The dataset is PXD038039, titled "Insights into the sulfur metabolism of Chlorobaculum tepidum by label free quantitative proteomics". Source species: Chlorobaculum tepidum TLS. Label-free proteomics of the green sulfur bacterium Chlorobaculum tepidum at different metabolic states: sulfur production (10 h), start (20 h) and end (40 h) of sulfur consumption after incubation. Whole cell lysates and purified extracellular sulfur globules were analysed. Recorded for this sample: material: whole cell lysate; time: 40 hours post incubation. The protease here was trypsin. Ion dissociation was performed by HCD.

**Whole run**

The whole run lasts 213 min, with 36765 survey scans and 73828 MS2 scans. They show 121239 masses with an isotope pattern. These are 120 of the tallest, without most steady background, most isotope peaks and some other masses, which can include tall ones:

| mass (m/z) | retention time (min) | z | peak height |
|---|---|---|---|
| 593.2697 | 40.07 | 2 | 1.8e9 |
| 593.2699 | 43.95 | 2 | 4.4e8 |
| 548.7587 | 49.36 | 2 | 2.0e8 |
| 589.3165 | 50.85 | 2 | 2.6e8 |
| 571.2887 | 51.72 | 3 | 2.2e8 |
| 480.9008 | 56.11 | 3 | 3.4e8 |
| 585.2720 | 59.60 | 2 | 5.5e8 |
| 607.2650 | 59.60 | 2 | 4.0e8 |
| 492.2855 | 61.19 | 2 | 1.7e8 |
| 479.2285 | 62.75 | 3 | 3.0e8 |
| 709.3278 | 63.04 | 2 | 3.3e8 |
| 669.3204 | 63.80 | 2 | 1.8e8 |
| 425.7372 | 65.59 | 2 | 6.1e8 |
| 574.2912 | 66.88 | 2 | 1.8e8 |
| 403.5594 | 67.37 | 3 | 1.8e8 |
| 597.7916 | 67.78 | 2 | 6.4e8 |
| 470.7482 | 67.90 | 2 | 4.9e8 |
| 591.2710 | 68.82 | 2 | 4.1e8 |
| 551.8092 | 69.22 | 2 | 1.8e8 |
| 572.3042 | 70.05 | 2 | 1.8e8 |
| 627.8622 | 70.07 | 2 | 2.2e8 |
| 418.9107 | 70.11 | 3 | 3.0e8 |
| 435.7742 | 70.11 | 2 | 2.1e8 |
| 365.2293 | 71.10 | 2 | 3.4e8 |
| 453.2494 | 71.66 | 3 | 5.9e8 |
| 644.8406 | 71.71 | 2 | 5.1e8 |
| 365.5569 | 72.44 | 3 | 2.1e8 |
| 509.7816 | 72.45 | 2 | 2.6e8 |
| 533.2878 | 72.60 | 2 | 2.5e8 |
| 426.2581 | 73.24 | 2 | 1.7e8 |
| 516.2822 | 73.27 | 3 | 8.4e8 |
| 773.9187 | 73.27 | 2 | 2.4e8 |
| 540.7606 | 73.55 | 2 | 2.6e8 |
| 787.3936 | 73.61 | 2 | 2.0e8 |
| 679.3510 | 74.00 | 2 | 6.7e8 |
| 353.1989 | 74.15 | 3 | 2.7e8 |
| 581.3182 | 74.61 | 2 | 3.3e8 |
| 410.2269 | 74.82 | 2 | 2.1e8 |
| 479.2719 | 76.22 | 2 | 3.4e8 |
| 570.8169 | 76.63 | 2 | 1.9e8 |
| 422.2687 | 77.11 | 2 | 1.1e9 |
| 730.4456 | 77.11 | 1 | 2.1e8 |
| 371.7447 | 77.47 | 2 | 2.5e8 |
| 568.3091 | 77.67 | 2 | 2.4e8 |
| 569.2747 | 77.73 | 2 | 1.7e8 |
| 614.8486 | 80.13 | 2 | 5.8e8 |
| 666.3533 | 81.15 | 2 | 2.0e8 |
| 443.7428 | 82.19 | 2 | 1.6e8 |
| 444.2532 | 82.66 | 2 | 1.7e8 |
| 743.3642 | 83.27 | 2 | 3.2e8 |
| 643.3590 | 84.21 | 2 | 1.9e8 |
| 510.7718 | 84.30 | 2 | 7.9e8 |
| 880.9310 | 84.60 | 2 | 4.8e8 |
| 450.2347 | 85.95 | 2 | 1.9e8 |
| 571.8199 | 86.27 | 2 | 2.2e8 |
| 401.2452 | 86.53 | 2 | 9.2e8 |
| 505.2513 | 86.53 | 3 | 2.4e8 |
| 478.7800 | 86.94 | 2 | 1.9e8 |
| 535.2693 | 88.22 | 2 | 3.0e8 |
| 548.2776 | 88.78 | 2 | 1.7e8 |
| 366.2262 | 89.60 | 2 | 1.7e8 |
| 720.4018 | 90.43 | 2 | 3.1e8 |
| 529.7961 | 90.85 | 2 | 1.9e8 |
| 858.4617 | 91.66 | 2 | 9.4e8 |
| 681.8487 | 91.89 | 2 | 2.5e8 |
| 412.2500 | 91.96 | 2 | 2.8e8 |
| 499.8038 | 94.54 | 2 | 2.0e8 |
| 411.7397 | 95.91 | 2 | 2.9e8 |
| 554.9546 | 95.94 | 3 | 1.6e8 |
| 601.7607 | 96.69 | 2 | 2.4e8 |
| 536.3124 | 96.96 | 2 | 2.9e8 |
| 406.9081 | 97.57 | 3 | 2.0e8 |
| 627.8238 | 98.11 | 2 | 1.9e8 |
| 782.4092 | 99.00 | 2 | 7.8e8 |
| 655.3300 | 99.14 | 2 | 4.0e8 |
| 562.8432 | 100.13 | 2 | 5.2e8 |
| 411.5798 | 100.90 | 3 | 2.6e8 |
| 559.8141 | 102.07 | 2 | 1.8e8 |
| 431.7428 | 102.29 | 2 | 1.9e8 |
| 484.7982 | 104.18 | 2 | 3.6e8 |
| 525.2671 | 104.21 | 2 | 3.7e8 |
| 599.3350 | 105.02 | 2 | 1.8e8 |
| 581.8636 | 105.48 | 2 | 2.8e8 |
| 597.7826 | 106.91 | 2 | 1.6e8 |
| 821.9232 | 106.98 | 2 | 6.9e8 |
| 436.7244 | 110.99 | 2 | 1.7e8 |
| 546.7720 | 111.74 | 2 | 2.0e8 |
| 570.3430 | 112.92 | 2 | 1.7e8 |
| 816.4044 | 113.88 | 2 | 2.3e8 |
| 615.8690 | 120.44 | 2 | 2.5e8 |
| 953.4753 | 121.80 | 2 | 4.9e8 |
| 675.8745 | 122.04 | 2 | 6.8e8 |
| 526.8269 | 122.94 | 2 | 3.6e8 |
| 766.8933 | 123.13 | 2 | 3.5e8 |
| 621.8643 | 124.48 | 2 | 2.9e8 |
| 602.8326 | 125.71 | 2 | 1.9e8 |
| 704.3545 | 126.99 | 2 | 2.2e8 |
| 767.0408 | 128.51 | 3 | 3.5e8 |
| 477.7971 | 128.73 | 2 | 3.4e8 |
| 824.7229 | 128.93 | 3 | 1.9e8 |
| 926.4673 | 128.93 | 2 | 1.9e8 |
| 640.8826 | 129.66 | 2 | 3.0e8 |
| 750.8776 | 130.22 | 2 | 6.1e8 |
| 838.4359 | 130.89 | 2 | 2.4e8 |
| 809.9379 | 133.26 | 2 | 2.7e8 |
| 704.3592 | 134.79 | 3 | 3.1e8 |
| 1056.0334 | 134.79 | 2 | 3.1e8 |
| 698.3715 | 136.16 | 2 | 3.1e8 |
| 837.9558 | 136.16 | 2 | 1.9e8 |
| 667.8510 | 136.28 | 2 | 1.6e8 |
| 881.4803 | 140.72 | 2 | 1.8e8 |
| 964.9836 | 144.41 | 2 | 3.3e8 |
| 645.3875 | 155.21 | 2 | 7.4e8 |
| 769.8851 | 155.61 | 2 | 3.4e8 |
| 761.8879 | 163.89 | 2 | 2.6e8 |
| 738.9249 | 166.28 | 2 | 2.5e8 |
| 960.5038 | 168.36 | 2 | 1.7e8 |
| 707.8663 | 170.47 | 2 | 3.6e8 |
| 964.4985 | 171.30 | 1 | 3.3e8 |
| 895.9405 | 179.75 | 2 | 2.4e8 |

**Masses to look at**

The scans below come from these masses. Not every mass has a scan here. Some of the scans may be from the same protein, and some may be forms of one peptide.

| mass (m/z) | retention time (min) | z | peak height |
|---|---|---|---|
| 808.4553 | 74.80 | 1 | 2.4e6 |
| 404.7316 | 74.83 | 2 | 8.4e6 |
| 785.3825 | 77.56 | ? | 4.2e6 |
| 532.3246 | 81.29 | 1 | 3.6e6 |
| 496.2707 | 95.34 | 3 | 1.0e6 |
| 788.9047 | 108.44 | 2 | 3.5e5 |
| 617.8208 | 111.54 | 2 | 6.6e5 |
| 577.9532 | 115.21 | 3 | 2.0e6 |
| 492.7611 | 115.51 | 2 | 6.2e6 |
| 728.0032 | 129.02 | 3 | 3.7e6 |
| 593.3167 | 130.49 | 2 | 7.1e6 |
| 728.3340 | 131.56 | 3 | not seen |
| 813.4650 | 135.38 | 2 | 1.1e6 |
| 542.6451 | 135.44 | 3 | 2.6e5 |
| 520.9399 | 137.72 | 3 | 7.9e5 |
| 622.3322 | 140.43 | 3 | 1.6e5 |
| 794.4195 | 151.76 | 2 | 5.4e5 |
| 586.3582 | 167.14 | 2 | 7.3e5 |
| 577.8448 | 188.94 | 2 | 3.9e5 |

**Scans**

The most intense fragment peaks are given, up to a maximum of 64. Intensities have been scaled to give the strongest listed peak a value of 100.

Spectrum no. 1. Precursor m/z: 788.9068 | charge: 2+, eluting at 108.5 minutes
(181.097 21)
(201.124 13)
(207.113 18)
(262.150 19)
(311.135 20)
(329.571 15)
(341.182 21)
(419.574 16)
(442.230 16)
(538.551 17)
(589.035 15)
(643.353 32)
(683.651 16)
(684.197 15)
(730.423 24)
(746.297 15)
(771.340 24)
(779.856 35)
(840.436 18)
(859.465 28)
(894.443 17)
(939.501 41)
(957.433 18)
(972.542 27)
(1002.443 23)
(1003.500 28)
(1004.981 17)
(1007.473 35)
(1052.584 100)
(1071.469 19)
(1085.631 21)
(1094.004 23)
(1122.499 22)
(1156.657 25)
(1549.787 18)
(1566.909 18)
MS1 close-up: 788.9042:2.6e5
Sequence: SM[Oxidation]GEALIEAIGKGER
P(correct): 90%
From: Histidinol-phosphatase (imp, Q8KCJ1)
Ion assignments:
  730.42 y7
  859.47 y8
  972.54 y9
  1085.63 y10
  1156.66 y11
  643.35 y12^2+

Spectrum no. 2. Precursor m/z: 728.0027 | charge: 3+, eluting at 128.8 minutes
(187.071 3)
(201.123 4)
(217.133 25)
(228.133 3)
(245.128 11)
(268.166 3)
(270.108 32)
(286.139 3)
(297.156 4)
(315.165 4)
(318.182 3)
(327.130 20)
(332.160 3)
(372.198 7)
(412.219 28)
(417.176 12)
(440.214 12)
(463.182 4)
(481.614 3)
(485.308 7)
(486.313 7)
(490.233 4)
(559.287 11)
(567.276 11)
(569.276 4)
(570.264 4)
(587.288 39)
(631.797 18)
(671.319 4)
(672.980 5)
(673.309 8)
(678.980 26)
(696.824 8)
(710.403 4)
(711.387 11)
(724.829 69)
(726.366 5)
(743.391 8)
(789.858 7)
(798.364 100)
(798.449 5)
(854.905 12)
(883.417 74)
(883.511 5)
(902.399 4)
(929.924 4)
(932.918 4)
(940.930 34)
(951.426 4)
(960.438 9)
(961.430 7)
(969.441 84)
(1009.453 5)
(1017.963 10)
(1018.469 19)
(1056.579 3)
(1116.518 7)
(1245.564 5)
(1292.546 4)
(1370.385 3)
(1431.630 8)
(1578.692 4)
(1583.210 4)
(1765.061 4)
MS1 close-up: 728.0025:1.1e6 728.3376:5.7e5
Sequence: FPGDGLFGEEFNERPSGNGR
P(correct): 99%
From: Histidinol-phosphatase (imp, Q8KCJ1)
Ion assignments:
  490.23 y5
  743.39 y7
  372.20 y7^2+
  567.28 y10^2+
  631.80 y11^2+
  724.83 y13^2+
  854.91 y15^2+
  883.42 y16^2+
  940.93 y17^2+
  969.44 y18^2+
  1017.96 y19^2+
  678.98 y19^3+
  245.13 b2
  417.18 b4
  587.29 b6
  798.36 b14^2+
  570.26 y6-17
  726.37 y7-17
  1116.52 y10-17
  1245.56 y11-17
  1431.63 y13-17
  960.44 y18-18^2+
  1009.45 y19-17^2+
  569.28 b6-18
  902.40 b9-18
  1578.69 b14-17
  217.13 a2
  559.29 a6
  187.07 internal GE
  270.11 internal PGD
  286.14 internal DGL
  318.18 internal GLF
  327.13 internal PGDG
  440.21 internal PGDGL
  463.18 internal FGEE
  1018.47 y19^2+ M+1

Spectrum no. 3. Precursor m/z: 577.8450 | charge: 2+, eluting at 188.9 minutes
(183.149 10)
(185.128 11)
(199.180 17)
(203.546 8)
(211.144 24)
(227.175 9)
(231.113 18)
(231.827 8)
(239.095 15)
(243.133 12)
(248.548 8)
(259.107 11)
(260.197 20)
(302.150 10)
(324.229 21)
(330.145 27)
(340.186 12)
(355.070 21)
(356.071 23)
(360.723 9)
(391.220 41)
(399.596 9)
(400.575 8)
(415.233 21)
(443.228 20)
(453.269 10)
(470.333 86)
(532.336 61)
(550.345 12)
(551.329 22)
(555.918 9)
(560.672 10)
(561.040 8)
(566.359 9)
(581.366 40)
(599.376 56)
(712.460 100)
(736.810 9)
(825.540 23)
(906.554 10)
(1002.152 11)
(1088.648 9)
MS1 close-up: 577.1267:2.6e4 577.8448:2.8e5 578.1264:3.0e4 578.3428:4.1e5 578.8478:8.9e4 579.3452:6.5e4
Sequence: [Gln->pyro-Glu]-QFALLEPLLK
P(correct): 99%
From: 16S rRNA (cytosine(967)-C(5))-methyltransferase (sun, Q8KES9)
Ion assignments:
  260.20 y2
  470.33 y4
  599.38 y5
  712.46 y6
  825.54 y7
  259.11 b2
  330.15 b3
  443.23 b4
  581.37 y5-18
  231.11 a2
  302.15 a3
  415.23 a4
  183.15 internal PL-28
  185.13 internal AL
  199.18 internal LL-28
  211.14 internal PL
  227.18 internal LL
  243.13 internal LE
  324.23 internal PLL
  340.19 internal LEP
  453.27 internal LLEP

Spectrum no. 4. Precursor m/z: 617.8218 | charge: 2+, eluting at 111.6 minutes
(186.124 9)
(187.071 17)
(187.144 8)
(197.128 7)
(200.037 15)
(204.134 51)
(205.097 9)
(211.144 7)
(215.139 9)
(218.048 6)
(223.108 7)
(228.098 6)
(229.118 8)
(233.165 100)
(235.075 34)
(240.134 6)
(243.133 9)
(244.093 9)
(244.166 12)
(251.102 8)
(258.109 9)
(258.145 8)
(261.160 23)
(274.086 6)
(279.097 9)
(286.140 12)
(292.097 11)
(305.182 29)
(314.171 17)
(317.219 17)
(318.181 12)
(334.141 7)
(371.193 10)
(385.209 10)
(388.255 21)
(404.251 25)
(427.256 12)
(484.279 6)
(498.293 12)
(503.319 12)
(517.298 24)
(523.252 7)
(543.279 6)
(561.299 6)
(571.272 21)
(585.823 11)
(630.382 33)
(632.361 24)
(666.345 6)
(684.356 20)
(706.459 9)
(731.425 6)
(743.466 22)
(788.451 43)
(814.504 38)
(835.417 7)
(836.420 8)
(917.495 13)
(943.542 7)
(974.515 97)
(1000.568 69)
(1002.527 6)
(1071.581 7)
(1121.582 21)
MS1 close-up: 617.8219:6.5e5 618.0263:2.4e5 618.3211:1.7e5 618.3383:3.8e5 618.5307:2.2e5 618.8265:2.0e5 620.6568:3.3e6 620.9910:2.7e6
Relative to scan 1, the neutral mass is about 342.17 Da lighter. Shifted by that mass: scan 1's y7 to 388.26 (y4 here), y8 to 517.30 (y5 here), y9 to 630.38 (y6 here), y10 to 743.47 (y7 here), y11 to 814.50 (y8 here).
Sequence: SM[Oxidation]GEALIEAIGK
P(correct): 99%
From: Histidinol-phosphatase (imp, Q8KCJ1)
Ion assignments:
  204.13 y2
  317.22 y3
  388.26 y4
  517.30 y5
  630.38 y6
  743.47 y7
  814.50 y8
  943.54 y9
  1000.57 y10
  235.08 b2
  292.10 b3
  186.12 y2-18
  228.10 b3-64
  274.09 b3-18
  585.82 precursor-64^2+
  258.11 internal GEA
  314.17 internal EAL
  371.19 internal GEAL
  427.26 internal EALI
Likely co-fragmented peptide: LFGEGVEVVTGK [z=2] - b2 261.16, y3 305.18, b3 318.18, y4 404.25, y5 503.32, y6 632.36, y7 731.43, y8 788.45, y9 917.50, y10 974.52, y11 1121.58

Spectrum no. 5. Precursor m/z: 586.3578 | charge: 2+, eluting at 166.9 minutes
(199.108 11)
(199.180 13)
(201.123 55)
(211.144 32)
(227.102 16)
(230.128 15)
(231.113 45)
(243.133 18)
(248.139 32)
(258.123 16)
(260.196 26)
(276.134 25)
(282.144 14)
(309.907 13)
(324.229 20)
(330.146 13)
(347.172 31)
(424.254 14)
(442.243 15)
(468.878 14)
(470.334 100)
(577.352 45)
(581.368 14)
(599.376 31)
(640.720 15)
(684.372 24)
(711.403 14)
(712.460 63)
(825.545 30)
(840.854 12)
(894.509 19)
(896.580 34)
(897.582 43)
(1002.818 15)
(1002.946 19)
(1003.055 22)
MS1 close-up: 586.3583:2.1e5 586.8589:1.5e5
Compared with scan 3, this peptide measures about 17.03 Da heavier. Recurring here: scan 3's y2, y4, y5, y6 and y7. Shifted by that mass: scan 3's b2 to 276.13, b3 to 347.17.
Sequence: QFALLEPLLK
P(correct): 99%
From: 16S rRNA (cytosine(967)-C(5))-methyltransferase (sun, Q8KES9)
Ion assignments:
  260.20 y2
  470.33 y4
  599.38 y5
  712.46 y6
  825.55 y7
  896.58 y8
  276.13 b2
  347.17 b3
  581.37 y5-18
  258.12 b2-18
  330.15 b3-17
  442.24 b4-18
  684.37 b6-18
  894.51 b8-18
  248.14 a2
  577.35 precursor-18^2+
  199.11 internal EP-28
  211.14 internal PL
  227.10 internal EP
  243.13 internal LE
  324.23 internal PLL

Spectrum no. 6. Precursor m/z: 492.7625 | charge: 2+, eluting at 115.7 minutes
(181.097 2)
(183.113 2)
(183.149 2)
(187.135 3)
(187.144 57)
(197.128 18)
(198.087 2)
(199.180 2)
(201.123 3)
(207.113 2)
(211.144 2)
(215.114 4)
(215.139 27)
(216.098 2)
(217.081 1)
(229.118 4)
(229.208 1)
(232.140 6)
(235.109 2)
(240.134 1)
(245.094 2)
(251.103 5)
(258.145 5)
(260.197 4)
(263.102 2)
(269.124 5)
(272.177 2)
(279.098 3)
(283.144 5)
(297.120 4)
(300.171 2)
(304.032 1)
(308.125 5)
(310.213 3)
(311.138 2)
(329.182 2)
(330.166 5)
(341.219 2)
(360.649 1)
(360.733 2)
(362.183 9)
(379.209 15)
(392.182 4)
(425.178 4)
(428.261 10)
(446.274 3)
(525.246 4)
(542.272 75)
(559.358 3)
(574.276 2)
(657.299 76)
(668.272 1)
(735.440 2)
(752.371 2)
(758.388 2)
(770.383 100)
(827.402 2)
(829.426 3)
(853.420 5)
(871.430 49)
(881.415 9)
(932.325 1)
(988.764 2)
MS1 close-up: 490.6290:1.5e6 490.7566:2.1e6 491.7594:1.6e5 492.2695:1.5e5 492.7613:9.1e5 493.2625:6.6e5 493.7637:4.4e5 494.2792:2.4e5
Sequence: LTLDYFGR
P(correct): 99%
From: Histidinol-phosphatase (imp, Q8KCJ1)
Ion assignments:
  232.14 y2
  379.21 y3
  542.27 y4
  657.30 y5
  770.38 y6
  871.43 y7
  215.14 b2
  215.11 y2-17
  362.18 y3-17
  525.25 y4-17
  752.37 y6-18
  853.42 y7-18
  197.13 b2-18
  310.21 b3-18
  187.14 a2
  201.12 internal LD-28
  229.12 internal LD
  251.10 internal DY-28
  279.10 internal DY
  283.14 internal YF-28
  311.14 internal YF
  330.17 internal TLD
  392.18 internal LDY

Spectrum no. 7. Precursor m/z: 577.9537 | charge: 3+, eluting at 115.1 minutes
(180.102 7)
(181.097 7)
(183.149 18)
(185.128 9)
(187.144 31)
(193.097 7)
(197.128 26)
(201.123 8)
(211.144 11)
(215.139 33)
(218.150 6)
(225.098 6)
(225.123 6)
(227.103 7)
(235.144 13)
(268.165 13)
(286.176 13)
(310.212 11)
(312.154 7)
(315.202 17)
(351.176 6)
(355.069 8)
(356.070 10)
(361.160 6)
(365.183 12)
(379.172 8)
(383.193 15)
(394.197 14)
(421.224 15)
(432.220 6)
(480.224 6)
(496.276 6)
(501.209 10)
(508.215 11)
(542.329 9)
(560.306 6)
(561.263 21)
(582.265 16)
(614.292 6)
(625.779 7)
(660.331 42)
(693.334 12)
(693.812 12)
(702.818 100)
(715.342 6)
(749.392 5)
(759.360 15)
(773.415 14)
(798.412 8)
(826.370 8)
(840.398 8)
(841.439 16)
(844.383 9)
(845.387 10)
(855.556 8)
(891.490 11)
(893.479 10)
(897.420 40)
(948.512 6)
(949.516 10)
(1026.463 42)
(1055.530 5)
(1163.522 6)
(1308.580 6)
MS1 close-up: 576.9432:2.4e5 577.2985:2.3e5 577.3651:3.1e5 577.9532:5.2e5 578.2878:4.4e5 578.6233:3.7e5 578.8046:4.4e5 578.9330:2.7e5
Sequence: LTLPGSHEGFDGGFAAR
P(correct): 99%
From: 16S rRNA (cytosine(967)-C(5))-methyltransferase (sun, Q8KES9)
Ion assignments:
  693.33 y7
  840.40 y8
  897.42 y9
  1026.46 y10
  1163.52 y11
  582.27 y11^2+
  625.78 y12^2+
  702.82 y14^2+
  759.36 y15^2+
  215.14 b2
  693.81 y14-18^2+
  197.13 b2-18
  310.21 b3-18
  187.14 a2
  183.15 internal LP-28
  211.14 internal LP
  225.10 internal SH
  268.17 internal LPG
  379.17 internal PGSH
  508.22 internal PGSHE

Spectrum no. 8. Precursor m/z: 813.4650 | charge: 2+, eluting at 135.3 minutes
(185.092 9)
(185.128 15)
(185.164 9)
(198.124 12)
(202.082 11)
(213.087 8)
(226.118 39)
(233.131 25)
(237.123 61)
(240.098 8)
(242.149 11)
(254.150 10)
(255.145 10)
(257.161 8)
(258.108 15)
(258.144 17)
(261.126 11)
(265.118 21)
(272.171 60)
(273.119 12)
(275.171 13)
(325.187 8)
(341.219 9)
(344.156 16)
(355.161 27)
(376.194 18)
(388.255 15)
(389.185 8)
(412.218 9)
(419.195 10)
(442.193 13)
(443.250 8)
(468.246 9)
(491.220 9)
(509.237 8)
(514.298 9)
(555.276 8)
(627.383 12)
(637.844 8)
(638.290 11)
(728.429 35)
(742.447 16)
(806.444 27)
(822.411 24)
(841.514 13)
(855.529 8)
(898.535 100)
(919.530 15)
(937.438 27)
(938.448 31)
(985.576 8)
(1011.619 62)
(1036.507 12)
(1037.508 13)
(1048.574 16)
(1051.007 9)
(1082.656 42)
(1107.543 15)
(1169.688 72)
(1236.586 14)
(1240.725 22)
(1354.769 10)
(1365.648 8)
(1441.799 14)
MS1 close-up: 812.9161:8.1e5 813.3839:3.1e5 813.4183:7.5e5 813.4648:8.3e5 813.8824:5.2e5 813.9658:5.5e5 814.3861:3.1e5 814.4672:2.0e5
Sequence: IASNASALGITIIEPR
P(correct): 99%
From: 16S rRNA (cytosine(967)-C(5))-methyltransferase (sun, Q8KES9)
Ion assignments:
  272.17 y2
  514.30 y4
  627.38 y5
  728.43 y6
  841.51 y7
  898.54 y8
  1011.62 y9
  1082.66 y10
  1169.69 y11
  1240.73 y12
  1441.80 y14
  185.13 b2
  255.15 y2-17
  254.15 b3-18
  202.08 internal SN
  242.15 internal ALG
  273.12 internal ASN
  344.16 internal ASNA
Likely co-fragmented peptide: M[Oxidation]LQEAVDALFDNSR [z=2] - b2 261.13, y3 376.19, b3 389.19, y4 491.22, y5 638.29, y7 822.41, y8 937.44, y9 1036.51, y10 1107.54, y11 1236.59

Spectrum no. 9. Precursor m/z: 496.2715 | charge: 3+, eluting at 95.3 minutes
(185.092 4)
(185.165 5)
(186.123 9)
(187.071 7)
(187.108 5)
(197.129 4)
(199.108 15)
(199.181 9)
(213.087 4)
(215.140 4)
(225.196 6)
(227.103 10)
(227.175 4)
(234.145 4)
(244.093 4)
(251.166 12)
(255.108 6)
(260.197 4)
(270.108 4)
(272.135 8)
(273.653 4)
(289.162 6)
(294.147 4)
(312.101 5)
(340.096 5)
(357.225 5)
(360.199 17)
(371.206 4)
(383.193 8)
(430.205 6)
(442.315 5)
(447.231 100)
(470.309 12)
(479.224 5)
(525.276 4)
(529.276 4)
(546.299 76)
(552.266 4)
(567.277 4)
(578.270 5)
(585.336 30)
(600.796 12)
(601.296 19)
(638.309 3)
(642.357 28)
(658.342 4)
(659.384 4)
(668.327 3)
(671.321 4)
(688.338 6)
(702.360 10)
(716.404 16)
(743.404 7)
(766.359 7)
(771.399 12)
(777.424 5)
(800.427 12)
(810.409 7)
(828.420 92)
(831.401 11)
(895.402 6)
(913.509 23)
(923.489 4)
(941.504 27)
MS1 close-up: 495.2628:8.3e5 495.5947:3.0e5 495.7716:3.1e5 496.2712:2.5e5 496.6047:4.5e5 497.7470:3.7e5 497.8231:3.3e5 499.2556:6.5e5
Sequence: RSIIDGEGLVSANR
P(correct): 99%
From: Histidinol-phosphatase (imp, Q8KCJ1)
Ion assignments:
  289.16 y2
  360.20 y3
  447.23 y4
  546.30 y5
  273.65 y5^2+
  659.38 y6
  716.40 y7
  357.23 b3
  470.31 b4
  585.34 b5
  642.36 b6
  771.40 b7
  828.42 b8
  941.50 b9
  272.14 y2-17
  430.21 y4-17
  529.28 y5-17
  810.41 b8-18
  923.49 b9-18
  442.32 a4
  743.40 a7
  800.43 a8
  913.51 a9
  187.07 internal GE
  187.11 internal VS
  199.18 internal II-28
  227.18 internal II
  244.09 internal GEG

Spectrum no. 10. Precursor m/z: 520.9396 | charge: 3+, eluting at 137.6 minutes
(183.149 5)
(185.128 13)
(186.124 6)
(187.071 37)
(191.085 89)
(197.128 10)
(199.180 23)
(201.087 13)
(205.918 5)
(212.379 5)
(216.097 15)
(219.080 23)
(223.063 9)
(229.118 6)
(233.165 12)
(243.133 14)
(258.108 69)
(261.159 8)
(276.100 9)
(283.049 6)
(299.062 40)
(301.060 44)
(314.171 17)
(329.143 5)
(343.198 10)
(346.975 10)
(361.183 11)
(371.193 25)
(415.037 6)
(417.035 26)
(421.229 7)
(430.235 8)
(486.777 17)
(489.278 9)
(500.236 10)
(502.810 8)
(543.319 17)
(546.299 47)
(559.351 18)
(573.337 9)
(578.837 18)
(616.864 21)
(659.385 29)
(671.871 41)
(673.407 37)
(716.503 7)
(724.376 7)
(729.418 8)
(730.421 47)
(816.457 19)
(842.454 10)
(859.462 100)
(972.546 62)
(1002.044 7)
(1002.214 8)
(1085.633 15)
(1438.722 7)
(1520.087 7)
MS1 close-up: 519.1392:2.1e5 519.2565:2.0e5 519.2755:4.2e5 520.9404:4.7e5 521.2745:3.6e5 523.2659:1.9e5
Against scan 1, this peptide measures about 16.00 Da lighter. Shared peaks include that scan's y7, y8, y9 and y10.
Sequence: SMGEALIEAIGKGER
P(correct): 99%
From: Histidinol-phosphatase (imp, Q8KCJ1)
Ion assignments:
  361.18 y3
  489.28 y4
  546.30 y5
  659.39 y6
  730.42 y7
  859.46 y8
  430.24 y8^2+
  972.55 y9
  486.78 y9^2+
  1085.63 y10
  543.32 y10^2+
  578.84 y11^2+
  671.87 y13^2+
  219.08 b2
  276.10 b3
  421.23 y8-18^2+
  191.09 a2
  185.13 internal AL
  186.12 internal GK
  187.07 internal GE
  201.09 internal EA
  243.13 internal IE
  258.11 internal GEA
  314.17 internal EAL
  371.19 internal GEAL

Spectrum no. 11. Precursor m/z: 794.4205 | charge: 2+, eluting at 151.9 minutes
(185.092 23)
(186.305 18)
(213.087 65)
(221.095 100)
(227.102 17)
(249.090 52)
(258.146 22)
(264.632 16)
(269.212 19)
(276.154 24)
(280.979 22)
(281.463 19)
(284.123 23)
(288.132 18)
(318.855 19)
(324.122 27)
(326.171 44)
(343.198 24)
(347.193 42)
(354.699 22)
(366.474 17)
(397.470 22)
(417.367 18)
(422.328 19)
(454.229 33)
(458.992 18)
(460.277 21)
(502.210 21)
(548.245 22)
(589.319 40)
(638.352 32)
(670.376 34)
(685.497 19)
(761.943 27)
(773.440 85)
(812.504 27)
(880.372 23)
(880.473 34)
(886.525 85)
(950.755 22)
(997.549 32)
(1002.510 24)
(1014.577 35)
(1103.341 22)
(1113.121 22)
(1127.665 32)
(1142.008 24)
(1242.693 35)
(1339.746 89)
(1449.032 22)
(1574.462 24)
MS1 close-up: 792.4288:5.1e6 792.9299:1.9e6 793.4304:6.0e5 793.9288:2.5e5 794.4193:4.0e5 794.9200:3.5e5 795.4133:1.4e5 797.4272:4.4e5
Sequence: M[Oxidation]TPDLQLALELAEK
P(correct): 99%
From: Histidinol-phosphatase (imp, Q8KCJ1)
Ion assignments:
  276.15 y2
  347.19 y3
  460.28 y4
  589.32 y5
  773.44 y7
  886.53 y8
  1014.58 y9
  1127.67 y10
  1242.69 y11
  1339.75 y12
  670.38 y12^2+
  249.09 b2
  258.15 y2-18
  997.55 y9-17
  185.09 b2-64
  221.10 a2
  213.09 internal PD
  326.17 internal PDL
  454.23 internal PDLQ
  638.35 internal PDLQLA

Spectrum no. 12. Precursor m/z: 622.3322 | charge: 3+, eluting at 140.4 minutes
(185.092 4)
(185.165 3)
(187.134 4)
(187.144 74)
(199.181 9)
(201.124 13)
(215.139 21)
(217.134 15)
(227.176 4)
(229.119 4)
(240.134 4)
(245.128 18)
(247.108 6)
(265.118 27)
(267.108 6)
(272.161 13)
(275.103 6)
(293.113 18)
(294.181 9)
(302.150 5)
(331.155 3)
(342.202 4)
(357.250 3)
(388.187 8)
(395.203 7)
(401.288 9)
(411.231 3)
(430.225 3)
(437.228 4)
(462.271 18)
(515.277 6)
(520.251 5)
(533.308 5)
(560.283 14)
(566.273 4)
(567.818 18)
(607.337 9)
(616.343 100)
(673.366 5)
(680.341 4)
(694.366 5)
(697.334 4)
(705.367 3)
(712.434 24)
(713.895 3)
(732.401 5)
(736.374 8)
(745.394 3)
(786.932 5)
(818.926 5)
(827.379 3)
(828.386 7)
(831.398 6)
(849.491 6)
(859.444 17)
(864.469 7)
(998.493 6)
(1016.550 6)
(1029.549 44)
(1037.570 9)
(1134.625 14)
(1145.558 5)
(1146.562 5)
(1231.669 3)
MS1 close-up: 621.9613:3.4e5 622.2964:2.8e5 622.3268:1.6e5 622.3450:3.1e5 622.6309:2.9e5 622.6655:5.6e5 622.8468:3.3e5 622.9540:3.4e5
Sequence: EYLLDPPSTHPVDLLR
P(correct): 90%
From: Histidinol-phosphatase (imp, Q8KCJ1)
Ion assignments:
  401.29 y3
  712.43 y6
  849.49 y7
  1037.57 y9
  1134.63 y10
  567.82 y10^2+
  1231.67 y11
  616.34 y11^2+
  786.93 y14^2+
  293.11 b2
  607.34 y11-18^2+
  275.10 b2-18
  388.19 b3-18
  998.49 b9-18
  265.12 a2
  342.20 internal LLD
  520.25 internal PPSTH

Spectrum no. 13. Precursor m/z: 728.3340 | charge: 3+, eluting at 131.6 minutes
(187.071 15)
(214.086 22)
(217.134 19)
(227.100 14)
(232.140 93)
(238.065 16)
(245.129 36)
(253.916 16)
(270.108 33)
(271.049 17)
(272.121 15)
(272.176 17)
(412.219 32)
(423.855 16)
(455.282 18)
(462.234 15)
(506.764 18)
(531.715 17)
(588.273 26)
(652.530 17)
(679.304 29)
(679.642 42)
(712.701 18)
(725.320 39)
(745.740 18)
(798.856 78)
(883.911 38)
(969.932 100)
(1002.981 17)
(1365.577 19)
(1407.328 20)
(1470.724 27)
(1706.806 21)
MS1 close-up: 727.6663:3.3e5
Compared with scan 2, this peptide measures about 0.99 Da heavier. Recurring here: that scan's b2. Shifted by that mass, divided by the ion's charge: that scan's y13^2+ to 725.32, y16^2+ to 883.91, y18^2+ to 969.93, y19^3+ to 679.30.
Sequence: FPGDGLFGEEFNERPSGN[Deamidated]GR
P(correct): 90%
From: Histidinol-phosphatase (imp, Q8KCJ1)
Ion assignments:
  232.14 y2
  588.27 y6
  725.32 y13^2+
  798.86 y14^2+
  883.91 y16^2+
  969.93 y18^2+
  679.30 y19^3+
  245.13 b2
  217.13 a2
  187.07 internal GE
  270.11 internal PGD
  679.64 y19^3+ M+1

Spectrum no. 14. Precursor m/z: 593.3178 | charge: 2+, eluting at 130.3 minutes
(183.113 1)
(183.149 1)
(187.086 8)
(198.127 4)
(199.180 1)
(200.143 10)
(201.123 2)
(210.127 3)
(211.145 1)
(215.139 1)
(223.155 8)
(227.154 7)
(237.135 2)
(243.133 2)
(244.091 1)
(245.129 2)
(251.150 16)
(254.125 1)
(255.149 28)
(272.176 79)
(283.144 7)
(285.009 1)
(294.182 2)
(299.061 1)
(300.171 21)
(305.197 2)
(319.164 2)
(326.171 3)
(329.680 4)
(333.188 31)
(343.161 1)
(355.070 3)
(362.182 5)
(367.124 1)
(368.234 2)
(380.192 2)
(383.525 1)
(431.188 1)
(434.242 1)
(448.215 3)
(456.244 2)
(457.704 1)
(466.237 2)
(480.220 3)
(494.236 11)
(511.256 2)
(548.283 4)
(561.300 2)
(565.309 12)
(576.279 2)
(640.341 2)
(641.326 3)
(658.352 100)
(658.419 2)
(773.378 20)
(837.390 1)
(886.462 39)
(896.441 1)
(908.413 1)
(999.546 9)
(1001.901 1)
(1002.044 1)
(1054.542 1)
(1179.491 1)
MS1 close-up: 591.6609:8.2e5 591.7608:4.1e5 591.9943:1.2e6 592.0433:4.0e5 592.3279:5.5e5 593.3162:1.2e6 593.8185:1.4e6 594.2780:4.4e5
Sequence: WIIDPIDGTR
P(correct): 99%
From: Histidinol-phosphatase (imp, Q8KCJ1)
Ion assignments:
  333.19 y3
  448.22 y4
  561.30 y5
  658.35 y6
  329.68 y6^2+
  773.38 y7
  886.46 y8
  999.55 y9
  300.17 b2
  431.19 y4-17
  640.34 y6-18
  641.33 y6-17
  272.18 a2
  183.15 internal PI-28
  211.15 internal PI
  326.17 internal IDP

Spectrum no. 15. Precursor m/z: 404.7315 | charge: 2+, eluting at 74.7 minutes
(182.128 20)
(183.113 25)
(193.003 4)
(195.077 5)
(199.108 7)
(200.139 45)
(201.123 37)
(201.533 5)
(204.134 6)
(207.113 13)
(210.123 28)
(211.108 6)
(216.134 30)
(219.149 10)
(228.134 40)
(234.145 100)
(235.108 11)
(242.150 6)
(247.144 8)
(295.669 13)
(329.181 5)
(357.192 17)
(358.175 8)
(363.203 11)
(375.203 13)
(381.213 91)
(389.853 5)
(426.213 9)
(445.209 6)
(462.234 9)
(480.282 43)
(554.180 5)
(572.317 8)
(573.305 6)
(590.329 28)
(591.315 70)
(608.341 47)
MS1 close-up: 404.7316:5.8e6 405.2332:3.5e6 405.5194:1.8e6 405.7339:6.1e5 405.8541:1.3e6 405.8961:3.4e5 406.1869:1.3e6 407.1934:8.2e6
Sequence: SLQVFSK
P(correct): 99%
From: Histidinol-phosphatase (imp, Q8KCJ1)
Ion assignments:
  234.15 y2
  381.21 y3
  480.28 y4
  608.34 y5
  201.12 b2
  329.18 b3
  216.13 y2-18
  363.20 y3-18
  590.33 y5-18
  591.32 y5-17
  295.67 y5-18^2+
  183.11 b2-18
  200.14 internal QV-28
  207.11 internal FS-28
  219.15 internal VF-28
  228.13 internal QV
  235.11 internal FS
  242.15 internal LQ
  247.14 internal VF
  375.20 internal QVF
  462.23 internal QVFS

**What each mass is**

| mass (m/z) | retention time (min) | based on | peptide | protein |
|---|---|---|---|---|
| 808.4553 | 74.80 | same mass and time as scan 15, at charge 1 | SLQVFSK | imp |
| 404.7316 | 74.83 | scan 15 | SLQVFSK | imp |
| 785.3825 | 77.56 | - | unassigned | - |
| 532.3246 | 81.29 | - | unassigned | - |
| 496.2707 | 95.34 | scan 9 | RSIIDGEGLVSANR | imp |
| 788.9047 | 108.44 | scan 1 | SM[Oxidation]GEALIEAIGKGER | imp |
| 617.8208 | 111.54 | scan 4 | SM[Oxidation]GEALIEAIGK | imp |
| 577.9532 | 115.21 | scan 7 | LTLPGSHEGFDGGFAAR | sun |
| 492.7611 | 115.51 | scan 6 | LTLDYFGR | imp |
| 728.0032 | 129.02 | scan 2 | FPGDGLFGEEFNERPSGNGR | imp |
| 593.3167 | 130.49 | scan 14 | WIIDPIDGTR | imp |
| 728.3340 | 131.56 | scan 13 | FPGDGLFGEEFNERPSGN[Deamidated]GR | imp |
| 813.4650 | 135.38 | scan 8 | IASNASALGITIIEPR | sun |
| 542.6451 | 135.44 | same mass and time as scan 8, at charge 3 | IASNASALGITIIEPR | sun |
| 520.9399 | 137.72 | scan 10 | SMGEALIEAIGKGER | imp |
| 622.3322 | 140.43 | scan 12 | EYLLDPPSTHPVDLLR | imp |
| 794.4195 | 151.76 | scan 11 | M[Oxidation]TPDLQLALELAEK | imp |
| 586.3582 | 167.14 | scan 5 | QFALLEPLLK | sun |
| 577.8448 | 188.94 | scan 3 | [Gln->pyro-Glu]-QFALLEPLLK | sun |

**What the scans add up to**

- Scans 1, 2, 4, 6, 9, 10, 11, 12, 13, 14 and 15: 9 peptides of Histidinol-phosphatase (imp, Q8KCJ1). These scans cover residues 3-16, 20-27, 29-35, 60-79, 81-90, 159-174 and 231-259 of its 261 residues.
- Scans 3, 5, 7 and 8: 3 peptides of 16S rRNA (cytosine(967)-C(5))-methyltransferase (sun, Q8KES9). These scans cover residues 219-228, 291-306 and 406-422 of its 428 residues.